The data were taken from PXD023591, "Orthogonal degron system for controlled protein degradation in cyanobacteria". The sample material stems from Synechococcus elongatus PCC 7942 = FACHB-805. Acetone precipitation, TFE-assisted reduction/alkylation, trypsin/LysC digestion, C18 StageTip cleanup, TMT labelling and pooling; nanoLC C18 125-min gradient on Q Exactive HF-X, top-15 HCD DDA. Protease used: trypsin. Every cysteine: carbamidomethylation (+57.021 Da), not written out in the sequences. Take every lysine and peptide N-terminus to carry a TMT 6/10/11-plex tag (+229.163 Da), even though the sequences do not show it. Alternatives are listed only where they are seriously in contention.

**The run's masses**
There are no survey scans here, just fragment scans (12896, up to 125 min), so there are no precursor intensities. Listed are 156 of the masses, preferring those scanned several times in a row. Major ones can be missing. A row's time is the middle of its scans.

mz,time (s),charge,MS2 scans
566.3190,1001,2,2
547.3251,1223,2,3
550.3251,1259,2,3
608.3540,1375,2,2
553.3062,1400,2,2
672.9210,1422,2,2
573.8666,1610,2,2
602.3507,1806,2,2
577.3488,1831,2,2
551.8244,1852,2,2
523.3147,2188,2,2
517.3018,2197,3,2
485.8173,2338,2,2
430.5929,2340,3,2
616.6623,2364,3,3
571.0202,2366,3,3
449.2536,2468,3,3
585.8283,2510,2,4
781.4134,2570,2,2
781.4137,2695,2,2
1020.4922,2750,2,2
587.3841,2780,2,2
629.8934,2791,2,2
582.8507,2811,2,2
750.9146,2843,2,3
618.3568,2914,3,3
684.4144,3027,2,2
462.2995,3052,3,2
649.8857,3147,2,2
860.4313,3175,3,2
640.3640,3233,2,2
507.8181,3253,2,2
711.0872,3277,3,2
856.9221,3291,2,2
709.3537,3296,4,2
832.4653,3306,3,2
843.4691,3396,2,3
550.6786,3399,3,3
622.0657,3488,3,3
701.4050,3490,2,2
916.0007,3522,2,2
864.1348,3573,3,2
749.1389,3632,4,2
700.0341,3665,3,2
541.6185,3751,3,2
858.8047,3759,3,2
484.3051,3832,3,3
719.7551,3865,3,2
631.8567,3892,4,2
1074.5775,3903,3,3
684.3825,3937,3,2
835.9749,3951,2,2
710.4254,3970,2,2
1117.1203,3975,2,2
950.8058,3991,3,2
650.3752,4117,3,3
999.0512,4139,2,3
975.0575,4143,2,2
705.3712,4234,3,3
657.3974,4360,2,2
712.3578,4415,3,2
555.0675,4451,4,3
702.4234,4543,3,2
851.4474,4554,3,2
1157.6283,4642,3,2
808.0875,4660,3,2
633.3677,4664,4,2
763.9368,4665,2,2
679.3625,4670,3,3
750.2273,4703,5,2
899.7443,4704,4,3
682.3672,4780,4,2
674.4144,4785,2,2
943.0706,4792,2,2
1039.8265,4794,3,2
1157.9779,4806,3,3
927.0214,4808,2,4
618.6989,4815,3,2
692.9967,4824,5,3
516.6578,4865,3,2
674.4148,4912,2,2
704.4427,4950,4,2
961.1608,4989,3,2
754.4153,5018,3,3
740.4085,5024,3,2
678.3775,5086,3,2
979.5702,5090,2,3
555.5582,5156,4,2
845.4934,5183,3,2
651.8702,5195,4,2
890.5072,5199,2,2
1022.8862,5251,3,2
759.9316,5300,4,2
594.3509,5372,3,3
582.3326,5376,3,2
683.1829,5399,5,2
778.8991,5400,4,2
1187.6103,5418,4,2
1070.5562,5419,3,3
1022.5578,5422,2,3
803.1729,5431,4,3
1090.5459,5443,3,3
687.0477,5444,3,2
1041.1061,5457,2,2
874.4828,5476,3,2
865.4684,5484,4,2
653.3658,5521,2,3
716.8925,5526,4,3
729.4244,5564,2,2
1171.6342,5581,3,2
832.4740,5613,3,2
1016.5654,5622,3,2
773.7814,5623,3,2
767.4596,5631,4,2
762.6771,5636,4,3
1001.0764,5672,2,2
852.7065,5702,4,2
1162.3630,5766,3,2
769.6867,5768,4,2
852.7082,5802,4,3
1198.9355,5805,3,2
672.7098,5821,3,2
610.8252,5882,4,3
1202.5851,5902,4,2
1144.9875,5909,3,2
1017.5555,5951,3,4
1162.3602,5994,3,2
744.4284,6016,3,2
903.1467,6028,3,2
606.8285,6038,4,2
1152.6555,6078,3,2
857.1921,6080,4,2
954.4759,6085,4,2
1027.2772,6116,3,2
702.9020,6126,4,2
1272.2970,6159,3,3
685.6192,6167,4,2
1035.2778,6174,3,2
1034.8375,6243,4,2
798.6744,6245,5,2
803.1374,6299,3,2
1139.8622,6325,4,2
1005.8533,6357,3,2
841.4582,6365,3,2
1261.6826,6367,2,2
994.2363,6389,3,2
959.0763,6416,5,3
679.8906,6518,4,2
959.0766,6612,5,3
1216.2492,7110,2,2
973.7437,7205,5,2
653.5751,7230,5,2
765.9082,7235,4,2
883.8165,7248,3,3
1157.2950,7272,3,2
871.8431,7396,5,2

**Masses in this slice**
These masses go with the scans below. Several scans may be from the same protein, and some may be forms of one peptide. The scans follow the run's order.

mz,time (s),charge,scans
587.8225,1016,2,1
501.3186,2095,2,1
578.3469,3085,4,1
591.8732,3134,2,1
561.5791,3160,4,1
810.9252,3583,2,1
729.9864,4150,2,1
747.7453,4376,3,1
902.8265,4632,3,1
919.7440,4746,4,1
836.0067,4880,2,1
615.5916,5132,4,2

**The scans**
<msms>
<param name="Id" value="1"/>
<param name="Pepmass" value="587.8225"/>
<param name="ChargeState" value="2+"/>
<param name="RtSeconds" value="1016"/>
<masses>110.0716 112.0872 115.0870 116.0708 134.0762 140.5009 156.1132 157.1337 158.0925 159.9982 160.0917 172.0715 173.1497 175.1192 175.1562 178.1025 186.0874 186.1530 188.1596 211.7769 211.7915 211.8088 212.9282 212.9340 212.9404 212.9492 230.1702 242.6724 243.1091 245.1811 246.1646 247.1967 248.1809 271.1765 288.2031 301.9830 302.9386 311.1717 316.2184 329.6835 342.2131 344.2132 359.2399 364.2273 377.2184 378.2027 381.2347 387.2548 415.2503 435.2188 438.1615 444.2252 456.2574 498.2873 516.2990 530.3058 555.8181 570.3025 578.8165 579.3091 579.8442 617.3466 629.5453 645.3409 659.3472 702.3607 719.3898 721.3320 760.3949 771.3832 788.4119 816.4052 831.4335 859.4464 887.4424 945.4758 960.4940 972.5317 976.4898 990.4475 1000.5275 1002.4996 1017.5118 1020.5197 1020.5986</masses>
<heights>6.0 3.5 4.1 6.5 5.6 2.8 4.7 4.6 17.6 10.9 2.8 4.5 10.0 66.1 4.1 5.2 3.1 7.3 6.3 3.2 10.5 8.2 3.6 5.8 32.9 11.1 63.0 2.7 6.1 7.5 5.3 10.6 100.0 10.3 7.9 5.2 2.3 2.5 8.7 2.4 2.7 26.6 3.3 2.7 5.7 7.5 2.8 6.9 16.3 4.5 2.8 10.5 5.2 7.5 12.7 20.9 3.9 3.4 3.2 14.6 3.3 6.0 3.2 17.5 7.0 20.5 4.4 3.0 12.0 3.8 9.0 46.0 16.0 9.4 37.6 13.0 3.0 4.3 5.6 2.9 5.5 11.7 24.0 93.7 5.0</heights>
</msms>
Proposed peptide: NATEGNAIR
Confidence: 99%
Source protein: 2,3-bisphosphoglycerate-independent phosphoglycerate mutase (gpmI, Q31R18)
Fragment annotation: imm R-NH3 = 112.0872, y1-NH3 = 158.0925, y1 = 175.1192, whole tag = 230.1702, GNA internal = 243.1091, y2-NH3 = 271.1765, y2 = 288.2031, a1 = 316.2184, y3-NH3 = 342.2131, b1 = 344.2132, y3 = 359.2399, a2 = 387.2548, b2 = 415.2503, y4-NH3 = 456.2574, b3-H2O = 498.2873, b3 = 516.2990, y5 = 530.3058, parent-H2O^2+ = 578.8165, parent-NH3^2+ = 579.3091, a4 = 617.3466, b4 = 645.3409, y6 = 659.3472, b5 = 702.3607, y7 = 760.3949, a6 = 788.4119, b6 = 816.4052, y8 = 831.4335, a7 = 859.4464, b7 = 887.4424, a8 = 972.5317, b8 = 1000.5275

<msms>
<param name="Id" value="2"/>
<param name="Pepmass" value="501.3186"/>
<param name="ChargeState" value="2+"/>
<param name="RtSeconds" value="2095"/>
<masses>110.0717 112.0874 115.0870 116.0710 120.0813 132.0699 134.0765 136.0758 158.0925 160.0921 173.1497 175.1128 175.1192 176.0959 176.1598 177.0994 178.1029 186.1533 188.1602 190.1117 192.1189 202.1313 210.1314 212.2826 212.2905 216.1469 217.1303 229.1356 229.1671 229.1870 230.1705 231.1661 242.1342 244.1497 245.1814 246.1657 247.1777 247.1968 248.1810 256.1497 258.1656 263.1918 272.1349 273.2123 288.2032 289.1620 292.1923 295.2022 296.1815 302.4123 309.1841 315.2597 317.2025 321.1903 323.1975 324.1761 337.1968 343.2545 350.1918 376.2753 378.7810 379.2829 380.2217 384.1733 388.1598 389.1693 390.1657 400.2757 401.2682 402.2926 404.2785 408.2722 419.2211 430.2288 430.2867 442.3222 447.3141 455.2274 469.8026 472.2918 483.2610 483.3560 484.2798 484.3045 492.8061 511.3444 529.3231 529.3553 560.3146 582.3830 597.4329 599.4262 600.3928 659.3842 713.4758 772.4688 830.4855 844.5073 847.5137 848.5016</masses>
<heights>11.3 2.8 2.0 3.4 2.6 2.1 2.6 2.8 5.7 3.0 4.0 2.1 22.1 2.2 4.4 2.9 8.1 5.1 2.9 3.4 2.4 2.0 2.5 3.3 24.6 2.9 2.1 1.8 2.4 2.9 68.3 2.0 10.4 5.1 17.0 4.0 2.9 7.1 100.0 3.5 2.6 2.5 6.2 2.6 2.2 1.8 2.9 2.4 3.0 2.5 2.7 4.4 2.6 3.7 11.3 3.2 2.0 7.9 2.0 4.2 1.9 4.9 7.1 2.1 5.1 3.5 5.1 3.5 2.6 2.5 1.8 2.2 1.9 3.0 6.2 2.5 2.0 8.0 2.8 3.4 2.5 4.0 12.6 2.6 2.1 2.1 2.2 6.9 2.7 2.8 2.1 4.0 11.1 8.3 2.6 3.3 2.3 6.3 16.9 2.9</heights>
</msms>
Proposed peptide: LVSAINR
Confidence: 99%
Source protein: 2,3-bisphosphoglycerate-independent phosphoglycerate mutase (gpmI, Q31R18)
Fragment annotation: imm R-NH3 = 112.0874, y1-NH3 = 158.0925, y1 = 175.1192, whole tag = 230.1705, y2-NH3 = 272.1349, y2 = 289.1620, a1 = 315.2597, y6-H2O^2+ = 321.1903, b1 = 343.2545, b2 = 442.3222, parent-NH3^2+ = 492.8061, b3-H2O = 511.3444, b3 = 529.3553, y5 = 560.3146, b4-H2O = 582.3830, b4 = 600.3928, y6 = 659.3842, b5 = 713.4758

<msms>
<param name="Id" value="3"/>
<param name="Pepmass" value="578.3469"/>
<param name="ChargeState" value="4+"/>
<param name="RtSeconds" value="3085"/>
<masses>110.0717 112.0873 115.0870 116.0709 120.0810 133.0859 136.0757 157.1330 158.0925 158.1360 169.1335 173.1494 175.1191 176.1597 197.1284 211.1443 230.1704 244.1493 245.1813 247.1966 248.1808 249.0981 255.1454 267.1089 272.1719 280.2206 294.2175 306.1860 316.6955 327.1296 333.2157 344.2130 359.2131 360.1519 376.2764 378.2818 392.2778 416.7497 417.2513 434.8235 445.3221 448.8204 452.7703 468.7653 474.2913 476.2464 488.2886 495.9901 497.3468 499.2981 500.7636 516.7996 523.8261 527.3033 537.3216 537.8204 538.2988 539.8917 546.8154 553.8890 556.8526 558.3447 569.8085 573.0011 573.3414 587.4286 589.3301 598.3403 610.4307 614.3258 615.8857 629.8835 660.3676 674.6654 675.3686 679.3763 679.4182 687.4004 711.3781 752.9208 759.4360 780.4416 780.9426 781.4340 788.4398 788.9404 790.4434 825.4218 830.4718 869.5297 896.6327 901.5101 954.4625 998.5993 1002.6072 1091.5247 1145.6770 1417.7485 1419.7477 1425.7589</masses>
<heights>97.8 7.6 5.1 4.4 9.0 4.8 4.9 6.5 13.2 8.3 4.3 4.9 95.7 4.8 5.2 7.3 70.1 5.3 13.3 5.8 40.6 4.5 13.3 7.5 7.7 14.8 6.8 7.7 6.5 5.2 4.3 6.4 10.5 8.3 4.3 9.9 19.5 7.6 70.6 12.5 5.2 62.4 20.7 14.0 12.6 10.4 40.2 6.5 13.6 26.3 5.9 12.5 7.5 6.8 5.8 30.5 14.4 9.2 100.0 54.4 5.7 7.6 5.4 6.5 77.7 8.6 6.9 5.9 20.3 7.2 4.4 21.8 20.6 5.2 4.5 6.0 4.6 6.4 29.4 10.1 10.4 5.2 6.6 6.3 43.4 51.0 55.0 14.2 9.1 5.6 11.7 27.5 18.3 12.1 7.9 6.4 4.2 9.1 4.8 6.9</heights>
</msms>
Proposed peptide: KPVIPLLHENPDNLPR
Confidence: 99%
Source protein: DUF4062 domain-containing protein (Synpcc7942_0873, Q31PW6)
Fragment annotation: imm H = 110.0717, imm R-NH3 = 112.0873, y1-NH3 = 158.0925, y1 = 175.1191, whole tag = 230.1704, y2-NH3 = 255.1454, y2 = 272.1719, b1^2+ = 294.2175, NPD internal = 327.1296, b3^2+ = 392.2778, b4^2+ = 448.8204, b9^3+ = 495.9901, b5^2+ = 497.3468, y4 = 499.2981, b6^2+ = 553.8890, b1 = 587.4286, b7^2+ = 610.4307, y5 = 614.3258, y6 = 711.3781, y7 = 825.4218, b4 = 896.6327, y8 = 954.4625, y9 = 1091.5247
Likely interfering peptide: MKDAAVAIVSDR/3 at m/z 578.67, with y4 = 476.2464, y5 = 589.3301, y6 = 660.3676, y7 = 759.4360, y8 = 830.4718, y9 = 901.5101, b7 = 1145.6770

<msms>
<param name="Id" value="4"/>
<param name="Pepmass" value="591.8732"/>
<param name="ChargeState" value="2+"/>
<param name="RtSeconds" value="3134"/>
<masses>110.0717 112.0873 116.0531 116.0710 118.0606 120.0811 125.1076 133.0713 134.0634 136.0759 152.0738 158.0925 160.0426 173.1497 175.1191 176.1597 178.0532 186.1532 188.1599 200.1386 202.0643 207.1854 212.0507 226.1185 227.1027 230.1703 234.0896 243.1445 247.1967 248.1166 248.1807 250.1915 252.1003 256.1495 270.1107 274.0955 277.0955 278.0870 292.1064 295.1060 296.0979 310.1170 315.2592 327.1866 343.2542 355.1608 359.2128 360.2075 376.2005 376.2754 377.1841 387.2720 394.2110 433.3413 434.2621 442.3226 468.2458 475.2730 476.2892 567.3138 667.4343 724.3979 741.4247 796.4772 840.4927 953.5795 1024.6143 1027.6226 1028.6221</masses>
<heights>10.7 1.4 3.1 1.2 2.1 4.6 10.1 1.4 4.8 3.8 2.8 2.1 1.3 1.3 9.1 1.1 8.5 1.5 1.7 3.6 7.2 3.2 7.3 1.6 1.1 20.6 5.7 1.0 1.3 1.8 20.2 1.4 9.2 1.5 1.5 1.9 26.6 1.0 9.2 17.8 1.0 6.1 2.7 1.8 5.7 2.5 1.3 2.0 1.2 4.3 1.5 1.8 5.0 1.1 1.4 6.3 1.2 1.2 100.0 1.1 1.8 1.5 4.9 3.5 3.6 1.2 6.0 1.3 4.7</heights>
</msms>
Proposed peptide: IVPQELVR
Confidence: 90%
Source protein: 2,3-bisphosphoglycerate-independent phosphoglycerate mutase (gpmI, Q31R18)
Fragment annotation: imm R-NH3 = 112.0873, y1-NH3 = 158.0925, y1 = 175.1191, whole tag = 230.1703, a1 = 315.2592, b1 = 343.2542, y3 = 387.2720, b2 = 442.3226, b4 = 667.4343, y6-NH3 = 724.3979, y6 = 741.4247, b5 = 796.4772, y7 = 840.4927

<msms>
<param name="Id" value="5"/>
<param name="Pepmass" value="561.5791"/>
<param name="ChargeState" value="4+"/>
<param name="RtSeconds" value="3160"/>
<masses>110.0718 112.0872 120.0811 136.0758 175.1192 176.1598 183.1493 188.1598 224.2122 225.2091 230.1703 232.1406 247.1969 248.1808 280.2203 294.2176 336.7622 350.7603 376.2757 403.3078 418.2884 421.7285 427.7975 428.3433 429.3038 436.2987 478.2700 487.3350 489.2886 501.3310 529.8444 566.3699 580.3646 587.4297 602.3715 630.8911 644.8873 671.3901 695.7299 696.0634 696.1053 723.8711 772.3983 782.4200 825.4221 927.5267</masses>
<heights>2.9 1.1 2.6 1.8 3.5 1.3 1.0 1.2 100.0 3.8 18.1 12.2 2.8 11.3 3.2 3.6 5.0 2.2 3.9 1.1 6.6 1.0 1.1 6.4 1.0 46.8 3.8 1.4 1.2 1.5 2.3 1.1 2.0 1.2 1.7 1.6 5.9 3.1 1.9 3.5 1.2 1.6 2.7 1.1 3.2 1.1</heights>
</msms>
Proposed peptide: KLPGFGTEIPLREDGR
Confidence: 99%
Source protein: 2,3-bisphosphoglycerate-independent phosphoglycerate mutase (gpmI, Q31R18)
Fragment annotation: imm R-NH3 = 112.0872, imm F = 120.0811, y1 = 175.1192, whole tag = 230.1703, y2 = 232.1406, b1^2+ = 294.2176, b2^2+ = 350.7603, y7^2+ = 421.7285, b4^2+ = 427.7975, y8^2+ = 478.2700, b5^2+ = 501.3310, b6^2+ = 529.8444, b7^2+ = 580.3646, b1 = 587.4297, b8^2+ = 644.8873, b14^3+ = 671.3901, y13^2+ = 723.8711, y14^2+ = 772.3983, y7-NH3 = 825.4221

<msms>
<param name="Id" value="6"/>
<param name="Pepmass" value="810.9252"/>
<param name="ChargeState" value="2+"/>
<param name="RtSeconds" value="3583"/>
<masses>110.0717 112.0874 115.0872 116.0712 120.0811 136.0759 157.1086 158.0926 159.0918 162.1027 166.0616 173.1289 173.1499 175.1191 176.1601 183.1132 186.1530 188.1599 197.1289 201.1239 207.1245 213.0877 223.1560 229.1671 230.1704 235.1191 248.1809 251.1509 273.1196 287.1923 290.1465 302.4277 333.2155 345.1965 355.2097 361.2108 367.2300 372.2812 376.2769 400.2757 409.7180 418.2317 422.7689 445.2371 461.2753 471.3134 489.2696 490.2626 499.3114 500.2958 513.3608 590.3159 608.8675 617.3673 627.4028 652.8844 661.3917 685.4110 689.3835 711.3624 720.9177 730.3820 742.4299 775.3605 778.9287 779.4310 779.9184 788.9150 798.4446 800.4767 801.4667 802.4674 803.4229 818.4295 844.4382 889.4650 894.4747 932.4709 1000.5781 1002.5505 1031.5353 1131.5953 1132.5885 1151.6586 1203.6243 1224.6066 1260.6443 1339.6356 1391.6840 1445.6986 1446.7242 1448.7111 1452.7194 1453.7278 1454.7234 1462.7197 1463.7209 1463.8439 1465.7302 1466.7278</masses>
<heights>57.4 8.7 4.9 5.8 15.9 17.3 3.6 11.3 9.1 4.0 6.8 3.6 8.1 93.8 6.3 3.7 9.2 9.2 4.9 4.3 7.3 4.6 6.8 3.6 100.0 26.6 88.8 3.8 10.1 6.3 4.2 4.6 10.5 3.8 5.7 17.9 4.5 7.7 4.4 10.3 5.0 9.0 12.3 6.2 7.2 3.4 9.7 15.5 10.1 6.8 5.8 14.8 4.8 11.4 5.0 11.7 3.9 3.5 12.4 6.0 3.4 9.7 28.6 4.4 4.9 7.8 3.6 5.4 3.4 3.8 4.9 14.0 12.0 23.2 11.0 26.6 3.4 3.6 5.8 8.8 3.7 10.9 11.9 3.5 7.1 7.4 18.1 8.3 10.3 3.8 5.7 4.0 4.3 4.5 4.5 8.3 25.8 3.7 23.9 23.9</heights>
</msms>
Proposed peptide: MGATVEAIETVDR
Confidence: 99%
Source protein: 2,3-bisphosphoglycerate-independent phosphoglycerate mutase (gpmI, Q31R18)
Fragment annotation: imm R-NH3 = 112.0874, y1-H2O = 157.1086, y1-NH3 = 158.0926, y1 = 175.1191, whole tag = 230.1704, y2-NH3 = 273.1196, y2 = 290.1465, a1 = 333.2155, b1 = 361.2108, b2 = 418.2317, a3 = 461.2753, b3 = 489.2696, y4 = 490.2626, b4 = 590.3159, a5 = 661.3917, b5 = 689.3835, y7 = 803.4229, b6 = 818.4295, b7 = 889.4650, y8 = 932.4709, b8 = 1002.5505, y9 = 1031.5353, b9 = 1131.5953, y10 = 1132.5885, y11 = 1203.6243, y12 = 1260.6443, b12 = 1446.7242

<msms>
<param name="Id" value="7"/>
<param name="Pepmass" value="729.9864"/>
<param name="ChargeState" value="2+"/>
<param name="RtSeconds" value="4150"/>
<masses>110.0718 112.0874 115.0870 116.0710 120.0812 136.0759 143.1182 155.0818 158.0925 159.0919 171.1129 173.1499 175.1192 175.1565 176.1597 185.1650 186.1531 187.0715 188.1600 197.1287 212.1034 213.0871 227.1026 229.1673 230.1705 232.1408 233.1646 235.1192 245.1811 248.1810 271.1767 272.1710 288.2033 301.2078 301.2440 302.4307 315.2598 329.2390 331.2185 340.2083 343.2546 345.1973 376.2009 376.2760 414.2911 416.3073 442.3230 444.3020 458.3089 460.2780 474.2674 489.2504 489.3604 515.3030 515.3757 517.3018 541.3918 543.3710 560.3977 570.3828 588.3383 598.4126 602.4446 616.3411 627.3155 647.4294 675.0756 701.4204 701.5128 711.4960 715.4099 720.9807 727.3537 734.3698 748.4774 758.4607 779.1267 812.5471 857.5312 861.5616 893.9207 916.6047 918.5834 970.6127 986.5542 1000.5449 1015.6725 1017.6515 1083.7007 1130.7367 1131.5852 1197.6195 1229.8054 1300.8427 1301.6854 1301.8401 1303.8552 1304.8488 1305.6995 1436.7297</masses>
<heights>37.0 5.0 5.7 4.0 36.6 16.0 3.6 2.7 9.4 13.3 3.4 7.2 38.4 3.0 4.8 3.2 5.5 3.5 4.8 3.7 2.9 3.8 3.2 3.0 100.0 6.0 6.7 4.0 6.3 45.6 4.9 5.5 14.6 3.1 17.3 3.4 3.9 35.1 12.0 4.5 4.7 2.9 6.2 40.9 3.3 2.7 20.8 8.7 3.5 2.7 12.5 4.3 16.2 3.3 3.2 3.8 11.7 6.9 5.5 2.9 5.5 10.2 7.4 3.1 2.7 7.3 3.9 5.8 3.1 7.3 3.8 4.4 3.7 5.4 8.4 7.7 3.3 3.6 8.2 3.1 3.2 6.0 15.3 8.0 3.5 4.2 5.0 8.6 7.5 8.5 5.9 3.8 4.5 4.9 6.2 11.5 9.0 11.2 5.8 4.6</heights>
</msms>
Proposed peptide: VIVGLTSAIK
Confidence: 99%
Source protein: DUF4062 domain-containing protein (Synpcc7942_0873, Q31PW6)
Fragment annotation: whole tag = 230.1705, a1 = 301.2440, b1 = 329.2390, y1 = 376.2760, b2 = 442.3230, y2 = 489.3604, b3 = 541.3918, y3-NH3 = 543.3710, y3 = 560.3977, b4 = 598.4126, y4 = 647.4294, b5 = 711.4960, parent-H2O^2+ = 720.9807, y5 = 748.4774, b6 = 812.5471, y6 = 861.5616, y7 = 918.5834, b8 = 970.6127, y8 = 1017.6515, b9 = 1083.7007, y9 = 1130.7367
Likely interfering peptide: VMGALLGDGEIR/2 at m/z 730.41, with y1 = 175.1192, y2 = 288.2033, b2 = 460.2780, y4 = 474.2674, b3 = 517.3018, b4 = 588.3383, b5 = 701.4204, b8 = 986.5542, y10 = 1000.5449, y11 = 1131.5852

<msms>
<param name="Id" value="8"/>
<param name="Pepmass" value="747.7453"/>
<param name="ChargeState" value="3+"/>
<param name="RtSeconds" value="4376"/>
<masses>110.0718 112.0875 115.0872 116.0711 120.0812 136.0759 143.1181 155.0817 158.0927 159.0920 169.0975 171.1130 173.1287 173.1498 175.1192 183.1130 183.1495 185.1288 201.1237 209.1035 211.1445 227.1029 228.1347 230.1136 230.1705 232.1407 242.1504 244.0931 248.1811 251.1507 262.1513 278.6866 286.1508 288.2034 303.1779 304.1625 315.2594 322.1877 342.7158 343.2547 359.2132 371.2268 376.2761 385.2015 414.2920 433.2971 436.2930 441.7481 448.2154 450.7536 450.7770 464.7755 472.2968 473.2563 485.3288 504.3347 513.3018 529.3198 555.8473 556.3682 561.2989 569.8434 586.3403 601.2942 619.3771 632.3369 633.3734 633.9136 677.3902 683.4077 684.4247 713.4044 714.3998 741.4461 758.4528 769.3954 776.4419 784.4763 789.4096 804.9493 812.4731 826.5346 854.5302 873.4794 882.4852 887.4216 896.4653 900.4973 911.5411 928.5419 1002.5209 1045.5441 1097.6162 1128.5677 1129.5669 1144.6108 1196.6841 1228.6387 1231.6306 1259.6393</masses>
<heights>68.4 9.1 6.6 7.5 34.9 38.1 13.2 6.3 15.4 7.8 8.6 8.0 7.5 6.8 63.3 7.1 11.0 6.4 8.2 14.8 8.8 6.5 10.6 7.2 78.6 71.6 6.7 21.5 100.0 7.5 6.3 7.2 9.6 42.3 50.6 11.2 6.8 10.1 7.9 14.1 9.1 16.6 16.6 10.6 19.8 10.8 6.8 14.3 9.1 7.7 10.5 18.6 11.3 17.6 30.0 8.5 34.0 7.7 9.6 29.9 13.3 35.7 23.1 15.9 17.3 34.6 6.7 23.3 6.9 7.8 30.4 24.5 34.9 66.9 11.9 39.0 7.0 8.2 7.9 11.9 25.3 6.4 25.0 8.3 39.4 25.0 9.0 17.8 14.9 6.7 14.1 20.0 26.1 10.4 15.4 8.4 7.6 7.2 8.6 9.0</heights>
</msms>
Proposed peptide: LAAAQGIQDVYIHAITDGR
Confidence: 99%
Source protein: 2,3-bisphosphoglycerate-independent phosphoglycerate mutase (gpmI, Q31R18)
Fragment annotation: imm H = 110.0718, imm R-NH3 = 112.0875, imm Y = 136.0759, y1-NH3 = 158.0927, y1 = 175.1192, whole tag = 230.1705, y2 = 232.1407, a1 = 315.2594, IHA internal = 322.1877, b1 = 343.2547, y7^2+ = 385.2015, b2 = 414.2920, y8^2+ = 441.7481, y4 = 448.2154, b3 = 485.3288, b4 = 556.3682, y5 = 561.2989, y6 = 632.3369, b5 = 684.4247, b6 = 741.4461, y7 = 769.3954, a7 = 826.5346, b7 = 854.5302, y8 = 882.4852, y9 = 1045.5441, b9 = 1097.6162, y10 = 1144.6108, b10 = 1196.6841, y11 = 1259.6393

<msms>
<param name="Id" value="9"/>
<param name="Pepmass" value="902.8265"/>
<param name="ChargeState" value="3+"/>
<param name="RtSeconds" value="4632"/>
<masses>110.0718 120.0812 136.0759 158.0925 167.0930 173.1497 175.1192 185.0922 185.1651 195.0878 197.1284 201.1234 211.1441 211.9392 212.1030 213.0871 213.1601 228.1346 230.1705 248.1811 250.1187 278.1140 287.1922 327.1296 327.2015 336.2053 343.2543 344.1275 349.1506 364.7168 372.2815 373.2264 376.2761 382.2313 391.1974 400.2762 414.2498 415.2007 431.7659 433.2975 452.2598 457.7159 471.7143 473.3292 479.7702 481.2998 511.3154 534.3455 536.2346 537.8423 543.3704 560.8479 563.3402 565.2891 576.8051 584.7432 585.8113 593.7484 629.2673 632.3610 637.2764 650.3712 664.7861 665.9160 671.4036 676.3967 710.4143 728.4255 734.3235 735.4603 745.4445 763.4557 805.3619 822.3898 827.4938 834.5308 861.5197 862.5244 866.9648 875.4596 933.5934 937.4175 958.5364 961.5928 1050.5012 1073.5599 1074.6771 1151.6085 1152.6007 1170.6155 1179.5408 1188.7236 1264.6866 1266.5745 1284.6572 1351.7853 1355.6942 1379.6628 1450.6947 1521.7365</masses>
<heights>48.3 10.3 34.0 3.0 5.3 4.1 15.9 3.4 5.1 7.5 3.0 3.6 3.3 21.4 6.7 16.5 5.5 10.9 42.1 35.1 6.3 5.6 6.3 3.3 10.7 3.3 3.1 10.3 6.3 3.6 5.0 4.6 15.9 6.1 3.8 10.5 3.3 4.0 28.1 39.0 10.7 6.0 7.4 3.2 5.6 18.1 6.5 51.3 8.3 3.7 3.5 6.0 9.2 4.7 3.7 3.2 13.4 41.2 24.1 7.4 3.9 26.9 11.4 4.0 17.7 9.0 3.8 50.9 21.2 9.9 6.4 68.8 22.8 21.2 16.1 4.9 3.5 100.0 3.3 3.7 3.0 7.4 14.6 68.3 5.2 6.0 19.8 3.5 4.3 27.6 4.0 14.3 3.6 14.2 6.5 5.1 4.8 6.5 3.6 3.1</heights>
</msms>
Proposed peptide: GIYSLVVINYANPDMVGHTGK
Confidence: 99%
Source protein: 2,3-bisphosphoglycerate-independent phosphoglycerate mutase (gpmI, Q31R18)
Fragment annotation: imm H = 110.0718, imm Y = 136.0759, GH-CO internal = 167.0930, PD-CO internal = 185.0922, LV-CO internal = 185.1651, GH internal = 195.0878, SL internal = 201.1234, NP internal = 212.1030, PD internal = 213.0871, LV internal = 213.1601, IN internal = 228.1346, whole tag = 230.1705, NY-CO internal = 250.1187, NY internal = 278.1140, b1 = 287.1922, NPD internal = 327.1296, y4-H2O^2+ = 327.2015, y4^2+ = 336.2053, PDM internal = 344.1275, NYA internal = 349.1506, y5^2+ = 364.7168, a2 = 372.2815, y1 = 376.2761, INY internal = 391.1974, b2 = 400.2762, y6^2+ = 414.2498, y2 = 433.2975, y7^2+ = 479.7702, y3 = 534.3455, b3 = 563.3402, y9-H2O^2+ = 576.8051, y9^2+ = 585.8113, b4-H2O = 632.3610, PDMVGH internal = 637.2764, b4 = 650.3712, y4 = 671.4036, y5-H2O = 710.4143, y5 = 728.4255, a5 = 735.4603, b5-H2O = 745.4445, b5 = 763.4557, y6 = 827.4938, a6 = 834.5308, b6 = 862.5244, a7 = 933.5934, y7 = 958.5364, b7 = 961.5928, y8 = 1073.5599, b8 = 1074.6771, y9-H2O = 1152.6007, y9 = 1170.6155, b9 = 1188.7236, y10 = 1284.6572, b10 = 1351.7853, y11 = 1355.6942

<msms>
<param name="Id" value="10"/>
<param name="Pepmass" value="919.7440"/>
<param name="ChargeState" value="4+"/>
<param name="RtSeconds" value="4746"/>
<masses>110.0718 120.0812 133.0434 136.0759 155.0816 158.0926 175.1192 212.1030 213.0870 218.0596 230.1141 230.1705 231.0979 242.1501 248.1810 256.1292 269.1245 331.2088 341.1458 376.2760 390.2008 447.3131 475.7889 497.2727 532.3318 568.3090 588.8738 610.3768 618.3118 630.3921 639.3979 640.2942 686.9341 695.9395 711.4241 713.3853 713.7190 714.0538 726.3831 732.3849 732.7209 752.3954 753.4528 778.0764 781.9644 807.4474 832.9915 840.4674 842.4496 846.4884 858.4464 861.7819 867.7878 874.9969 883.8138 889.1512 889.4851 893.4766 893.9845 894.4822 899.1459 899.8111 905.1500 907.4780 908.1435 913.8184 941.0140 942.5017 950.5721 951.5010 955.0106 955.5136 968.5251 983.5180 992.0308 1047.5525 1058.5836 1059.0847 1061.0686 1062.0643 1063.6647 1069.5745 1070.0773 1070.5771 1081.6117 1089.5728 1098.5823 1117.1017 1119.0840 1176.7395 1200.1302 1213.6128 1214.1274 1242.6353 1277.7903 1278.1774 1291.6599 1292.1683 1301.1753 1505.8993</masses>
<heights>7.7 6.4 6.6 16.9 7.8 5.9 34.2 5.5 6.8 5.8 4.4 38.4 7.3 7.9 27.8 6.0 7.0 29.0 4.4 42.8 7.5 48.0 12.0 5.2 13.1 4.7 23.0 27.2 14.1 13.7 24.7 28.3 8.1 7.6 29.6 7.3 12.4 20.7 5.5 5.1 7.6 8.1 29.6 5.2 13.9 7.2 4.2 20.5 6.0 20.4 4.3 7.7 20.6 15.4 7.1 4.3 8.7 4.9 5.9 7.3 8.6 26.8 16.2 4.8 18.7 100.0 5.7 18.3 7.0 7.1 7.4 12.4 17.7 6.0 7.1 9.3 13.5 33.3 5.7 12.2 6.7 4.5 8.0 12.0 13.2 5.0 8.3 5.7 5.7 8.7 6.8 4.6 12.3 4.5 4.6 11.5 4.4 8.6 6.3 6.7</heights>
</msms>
Proposed peptide: KAYELLTIDGEGCGQTATEVLQETYAK
Confidence: 99%
Source protein: 2,3-bisphosphoglycerate-independent phosphoglycerate mutase (gpmI, Q31R18)
Fragment annotation: imm C(cam) = 133.0434, imm Y = 136.0759, whole tag = 230.1705, y1 = 376.2760, y2 = 447.3131, b4^2+ = 475.7889, b5^2+ = 532.3318, b6^2+ = 588.8738, y3 = 610.3768, b7-H2O^2+ = 630.3921, b7^2+ = 639.3979, b8-H2O^2+ = 686.9341, b8^2+ = 695.9395, y4 = 711.4241, b9^2+ = 753.4528, b10^2+ = 781.9644, y5 = 840.4674, b11^2+ = 846.4884, b12^2+ = 874.9969, b4 = 950.5721, y6-NH3 = 951.5010, b13^2+ = 955.0106, b13^2+ iso1 = 955.5136, y6 = 968.5251, b14^2+ = 983.5180, b15^2+ = 1047.5525, b5 = 1063.6647, y7 = 1081.6117, b6 = 1176.7395, b7 = 1277.7903, b9 = 1505.8993

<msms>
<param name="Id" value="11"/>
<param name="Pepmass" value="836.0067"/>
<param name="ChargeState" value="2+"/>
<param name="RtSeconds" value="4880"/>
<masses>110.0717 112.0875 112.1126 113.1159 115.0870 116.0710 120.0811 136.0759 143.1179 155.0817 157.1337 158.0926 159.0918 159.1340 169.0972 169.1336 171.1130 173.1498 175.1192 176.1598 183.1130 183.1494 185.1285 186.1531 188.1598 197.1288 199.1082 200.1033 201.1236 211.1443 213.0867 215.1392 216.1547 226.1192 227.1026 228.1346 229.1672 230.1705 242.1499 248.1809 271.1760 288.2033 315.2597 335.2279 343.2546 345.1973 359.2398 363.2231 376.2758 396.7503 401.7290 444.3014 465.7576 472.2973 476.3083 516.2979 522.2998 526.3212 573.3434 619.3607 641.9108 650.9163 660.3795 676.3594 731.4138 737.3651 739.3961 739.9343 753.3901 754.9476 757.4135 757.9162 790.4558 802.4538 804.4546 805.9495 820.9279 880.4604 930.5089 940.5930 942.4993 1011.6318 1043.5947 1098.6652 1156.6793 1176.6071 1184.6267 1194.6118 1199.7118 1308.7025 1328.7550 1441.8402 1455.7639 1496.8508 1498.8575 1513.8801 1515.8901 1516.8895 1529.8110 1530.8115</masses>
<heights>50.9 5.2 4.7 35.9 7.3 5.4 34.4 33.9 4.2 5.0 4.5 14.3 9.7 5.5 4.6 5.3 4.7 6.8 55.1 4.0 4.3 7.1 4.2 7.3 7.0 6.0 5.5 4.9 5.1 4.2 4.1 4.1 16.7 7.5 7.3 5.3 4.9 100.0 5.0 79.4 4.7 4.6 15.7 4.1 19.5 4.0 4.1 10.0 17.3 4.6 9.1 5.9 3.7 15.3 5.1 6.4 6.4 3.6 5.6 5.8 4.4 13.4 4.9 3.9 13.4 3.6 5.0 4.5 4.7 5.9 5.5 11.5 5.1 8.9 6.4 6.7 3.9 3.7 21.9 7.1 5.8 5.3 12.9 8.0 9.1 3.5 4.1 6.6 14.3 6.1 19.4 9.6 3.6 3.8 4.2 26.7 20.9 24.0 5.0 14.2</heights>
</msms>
Proposed peptide: LETSAAQLLVQLR
Confidence: 99%
Source protein: SWIM-type domain-containing protein (Synpcc7942_1358, Q31NI1)
Fragment annotation: imm R-NH3 = 112.0875, y1-NH3 = 158.0926, y1 = 175.1192, whole tag = 230.1705, y2-NH3 = 271.1760, y2 = 288.2033, a1 = 315.2597, b1 = 343.2546, a2 = 444.3014, b2 = 472.2973, b3 = 573.3434, b4 = 660.3795, b5 = 731.4138, b6 = 802.4538, b7 = 930.5089, y8 = 940.5930, y9 = 1011.6318, b8 = 1043.5947, y10 = 1098.6652, b9 = 1156.6793, y11 = 1199.7118, y12 = 1328.7550

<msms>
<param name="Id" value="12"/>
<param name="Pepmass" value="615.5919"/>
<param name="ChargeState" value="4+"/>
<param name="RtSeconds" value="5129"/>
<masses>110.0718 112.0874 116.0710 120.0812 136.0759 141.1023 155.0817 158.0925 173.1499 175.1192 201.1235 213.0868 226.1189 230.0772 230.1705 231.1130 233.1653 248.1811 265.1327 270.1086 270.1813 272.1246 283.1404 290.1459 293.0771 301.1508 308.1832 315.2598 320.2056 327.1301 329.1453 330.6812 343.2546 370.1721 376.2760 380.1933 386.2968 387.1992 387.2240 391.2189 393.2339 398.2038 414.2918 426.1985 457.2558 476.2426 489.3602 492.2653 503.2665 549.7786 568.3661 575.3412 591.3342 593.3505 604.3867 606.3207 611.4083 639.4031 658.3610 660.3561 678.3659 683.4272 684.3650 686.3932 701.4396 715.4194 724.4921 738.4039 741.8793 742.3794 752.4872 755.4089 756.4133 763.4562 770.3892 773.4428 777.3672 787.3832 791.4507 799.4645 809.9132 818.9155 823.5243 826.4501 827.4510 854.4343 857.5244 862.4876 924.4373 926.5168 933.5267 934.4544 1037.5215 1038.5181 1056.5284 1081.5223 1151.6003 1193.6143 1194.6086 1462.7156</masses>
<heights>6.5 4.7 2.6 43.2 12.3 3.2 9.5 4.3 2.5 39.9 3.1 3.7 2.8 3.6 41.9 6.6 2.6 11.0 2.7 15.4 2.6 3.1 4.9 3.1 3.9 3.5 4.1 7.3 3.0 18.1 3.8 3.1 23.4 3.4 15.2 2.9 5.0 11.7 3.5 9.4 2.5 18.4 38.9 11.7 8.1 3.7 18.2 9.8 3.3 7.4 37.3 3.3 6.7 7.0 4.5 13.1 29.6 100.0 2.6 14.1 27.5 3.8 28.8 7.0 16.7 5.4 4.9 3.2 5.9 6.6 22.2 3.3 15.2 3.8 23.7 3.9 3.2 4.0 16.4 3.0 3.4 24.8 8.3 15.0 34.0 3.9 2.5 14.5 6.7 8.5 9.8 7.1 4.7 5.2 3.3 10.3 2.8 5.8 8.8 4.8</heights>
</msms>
Proposed peptide: LAPGAIAPGDGVIFFNFRPDR
Confidence: 99%
Source protein: 2,3-bisphosphoglycerate-independent phosphoglycerate mutase (gpmI, Q31R18)
Fragment annotation: imm R-NH3 = 112.0874, imm F = 120.0812, PG internal = 155.0817, y1-NH3 = 158.0925, y1 = 175.1192, PD internal = 213.0868, APG internal = 226.1189, GDG internal = 230.0772, whole tag = 230.1705, PGD internal = 270.1086, GVI internal = 270.1813, DGV internal = 272.1246, y2 = 290.1459, a1 = 315.2598, PGDG internal = 327.1301, GDGV internal = 329.1453, b1 = 343.2546, y3-NH3 = 370.1721, a2 = 386.2968, y3 = 387.1992, b2 = 414.2918, PGDGV internal = 426.1985, y7^2+ = 476.2426, y8^2+ = 549.7786, b4 = 568.3661, y9^2+ = 606.3207, a5 = 611.4083, b5 = 639.4031, y11^2+ = 684.3650, a6 = 724.4921, y12^2+ = 741.8793, y12^2+ iso1 = 742.3794, b6 = 752.4872, y13^2+ = 770.3892, y6-NH3 = 787.3832, y14-H2O^2+ = 809.9132, y14^2+ = 818.9155, b7 = 823.5243, y15^2+ = 854.4343, y7-NH3 = 934.4544, y8-NH3 = 1081.5223, y9-H2O = 1193.6143, y9-NH3 = 1194.6086

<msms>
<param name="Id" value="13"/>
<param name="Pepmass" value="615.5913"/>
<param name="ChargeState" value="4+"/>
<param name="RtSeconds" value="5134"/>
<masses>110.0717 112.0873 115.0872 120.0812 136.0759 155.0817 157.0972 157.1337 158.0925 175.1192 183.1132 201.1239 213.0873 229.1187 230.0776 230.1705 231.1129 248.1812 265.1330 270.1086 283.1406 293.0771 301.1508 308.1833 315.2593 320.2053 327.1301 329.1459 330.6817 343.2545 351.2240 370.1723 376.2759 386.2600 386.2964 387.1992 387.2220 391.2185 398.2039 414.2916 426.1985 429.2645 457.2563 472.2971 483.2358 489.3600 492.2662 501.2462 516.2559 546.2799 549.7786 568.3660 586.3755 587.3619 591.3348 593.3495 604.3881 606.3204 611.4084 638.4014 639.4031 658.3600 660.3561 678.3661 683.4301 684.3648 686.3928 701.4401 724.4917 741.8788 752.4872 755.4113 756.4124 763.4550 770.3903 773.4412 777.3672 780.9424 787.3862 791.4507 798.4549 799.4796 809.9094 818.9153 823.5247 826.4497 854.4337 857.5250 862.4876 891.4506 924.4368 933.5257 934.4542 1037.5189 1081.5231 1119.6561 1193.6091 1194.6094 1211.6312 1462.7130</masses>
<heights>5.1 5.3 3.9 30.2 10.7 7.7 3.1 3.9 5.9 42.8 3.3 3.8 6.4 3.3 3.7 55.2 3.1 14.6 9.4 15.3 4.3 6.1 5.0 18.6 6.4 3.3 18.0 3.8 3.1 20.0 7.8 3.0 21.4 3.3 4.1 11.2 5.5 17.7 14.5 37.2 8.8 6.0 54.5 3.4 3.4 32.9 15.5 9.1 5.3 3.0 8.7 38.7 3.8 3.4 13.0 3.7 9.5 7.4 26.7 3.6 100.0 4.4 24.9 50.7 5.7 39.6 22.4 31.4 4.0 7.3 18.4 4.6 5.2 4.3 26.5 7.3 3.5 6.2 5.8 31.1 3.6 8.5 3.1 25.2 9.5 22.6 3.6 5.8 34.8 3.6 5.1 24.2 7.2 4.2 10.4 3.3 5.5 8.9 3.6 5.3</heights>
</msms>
Same precursor as scan 12 and at about the same time. Recurring here: scan 12's y3, y8^2+, y9^2+, y11^2+, y12^2+, y13^2+, y14^2+ and y15^2+.
Proposed peptide: LAPGAIAPGDGVIFFNFRPDR
Confidence: 99%
Source protein: 2,3-bisphosphoglycerate-independent phosphoglycerate mutase (gpmI, Q31R18)
Fragment annotation: imm R-NH3 = 112.0873, imm F = 120.0812, y1-NH3 = 158.0925, y1 = 175.1192, GDG internal = 230.0776, whole tag = 230.1705, PGD internal = 270.1086, a1 = 315.2593, PGDG internal = 327.1301, GDGV internal = 329.1459, b1 = 343.2545, y3-NH3 = 370.1723, a2 = 386.2964, y3 = 387.1992, b2 = 414.2916, PGDGV internal = 426.1985, FRPD internal = 516.2559, y14^3+ = 546.2799, y8^2+ = 549.7786, b4 = 568.3660, y9^2+ = 606.3204, a5 = 611.4084, b5 = 639.4031, y11^2+ = 684.3648, a6 = 724.4917, y12^2+ = 741.8788, b6 = 752.4872, y13^2+ = 770.3903, y6-NH3 = 787.3862, y14-H2O^2+ = 809.9094, y14^2+ = 818.9153, b7 = 823.5247, y15^2+ = 854.4337, y7-NH3 = 934.4542, y8-NH3 = 1081.5231, y9-NH3 = 1194.6094, y9 = 1211.6312

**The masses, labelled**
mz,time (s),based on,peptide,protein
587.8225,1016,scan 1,NATEGNAIR,gpmI
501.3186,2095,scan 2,LVSAINR,gpmI
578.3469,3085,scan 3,KPVIPLLHENPDNLPR,DUF4062 domain-containing protein (Q31PW6)
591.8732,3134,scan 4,IVPQELVR,gpmI
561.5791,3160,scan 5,KLPGFGTEIPLREDGR,gpmI
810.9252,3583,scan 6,MGATVEAIETVDR,gpmI
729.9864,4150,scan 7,VIVGLTSAIK,DUF4062 domain-containing protein (Q31PW6)
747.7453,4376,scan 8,LAAAQGIQDVYIHAITDGR,gpmI
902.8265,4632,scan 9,GIYSLVVINYANPDMVGHTGK,gpmI
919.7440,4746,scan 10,KAYELLTIDGEGCGQTATEVLQETYAK,gpmI
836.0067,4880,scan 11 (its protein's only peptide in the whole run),LETSAAQLLVQLR,SWIM-type domain-containing protein (Q31NI1) (rests on one peptide)
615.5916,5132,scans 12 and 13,LAPGAIAPGDGVIFFNFRPDR,gpmI

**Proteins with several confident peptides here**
- Scans 1, 2, 4, 5, 6, 8, 9, 10, 12 and 13: 9 peptides of 2,3-bisphosphoglycerate-independent phosphoglycerate mutase (gpmI, Q31R18). These scans cover residues 21-29, 77-84, 138-156, 203-229, 241-261, 385-418, 423-429 and 473-488 of its 532 residues.
- Scans 3 and 7: 2 peptides of DUF4062 domain-containing protein (Synpcc7942_0873, Q31PW6). These scans cover residues 92-107 and 146-155 of its 362 residues.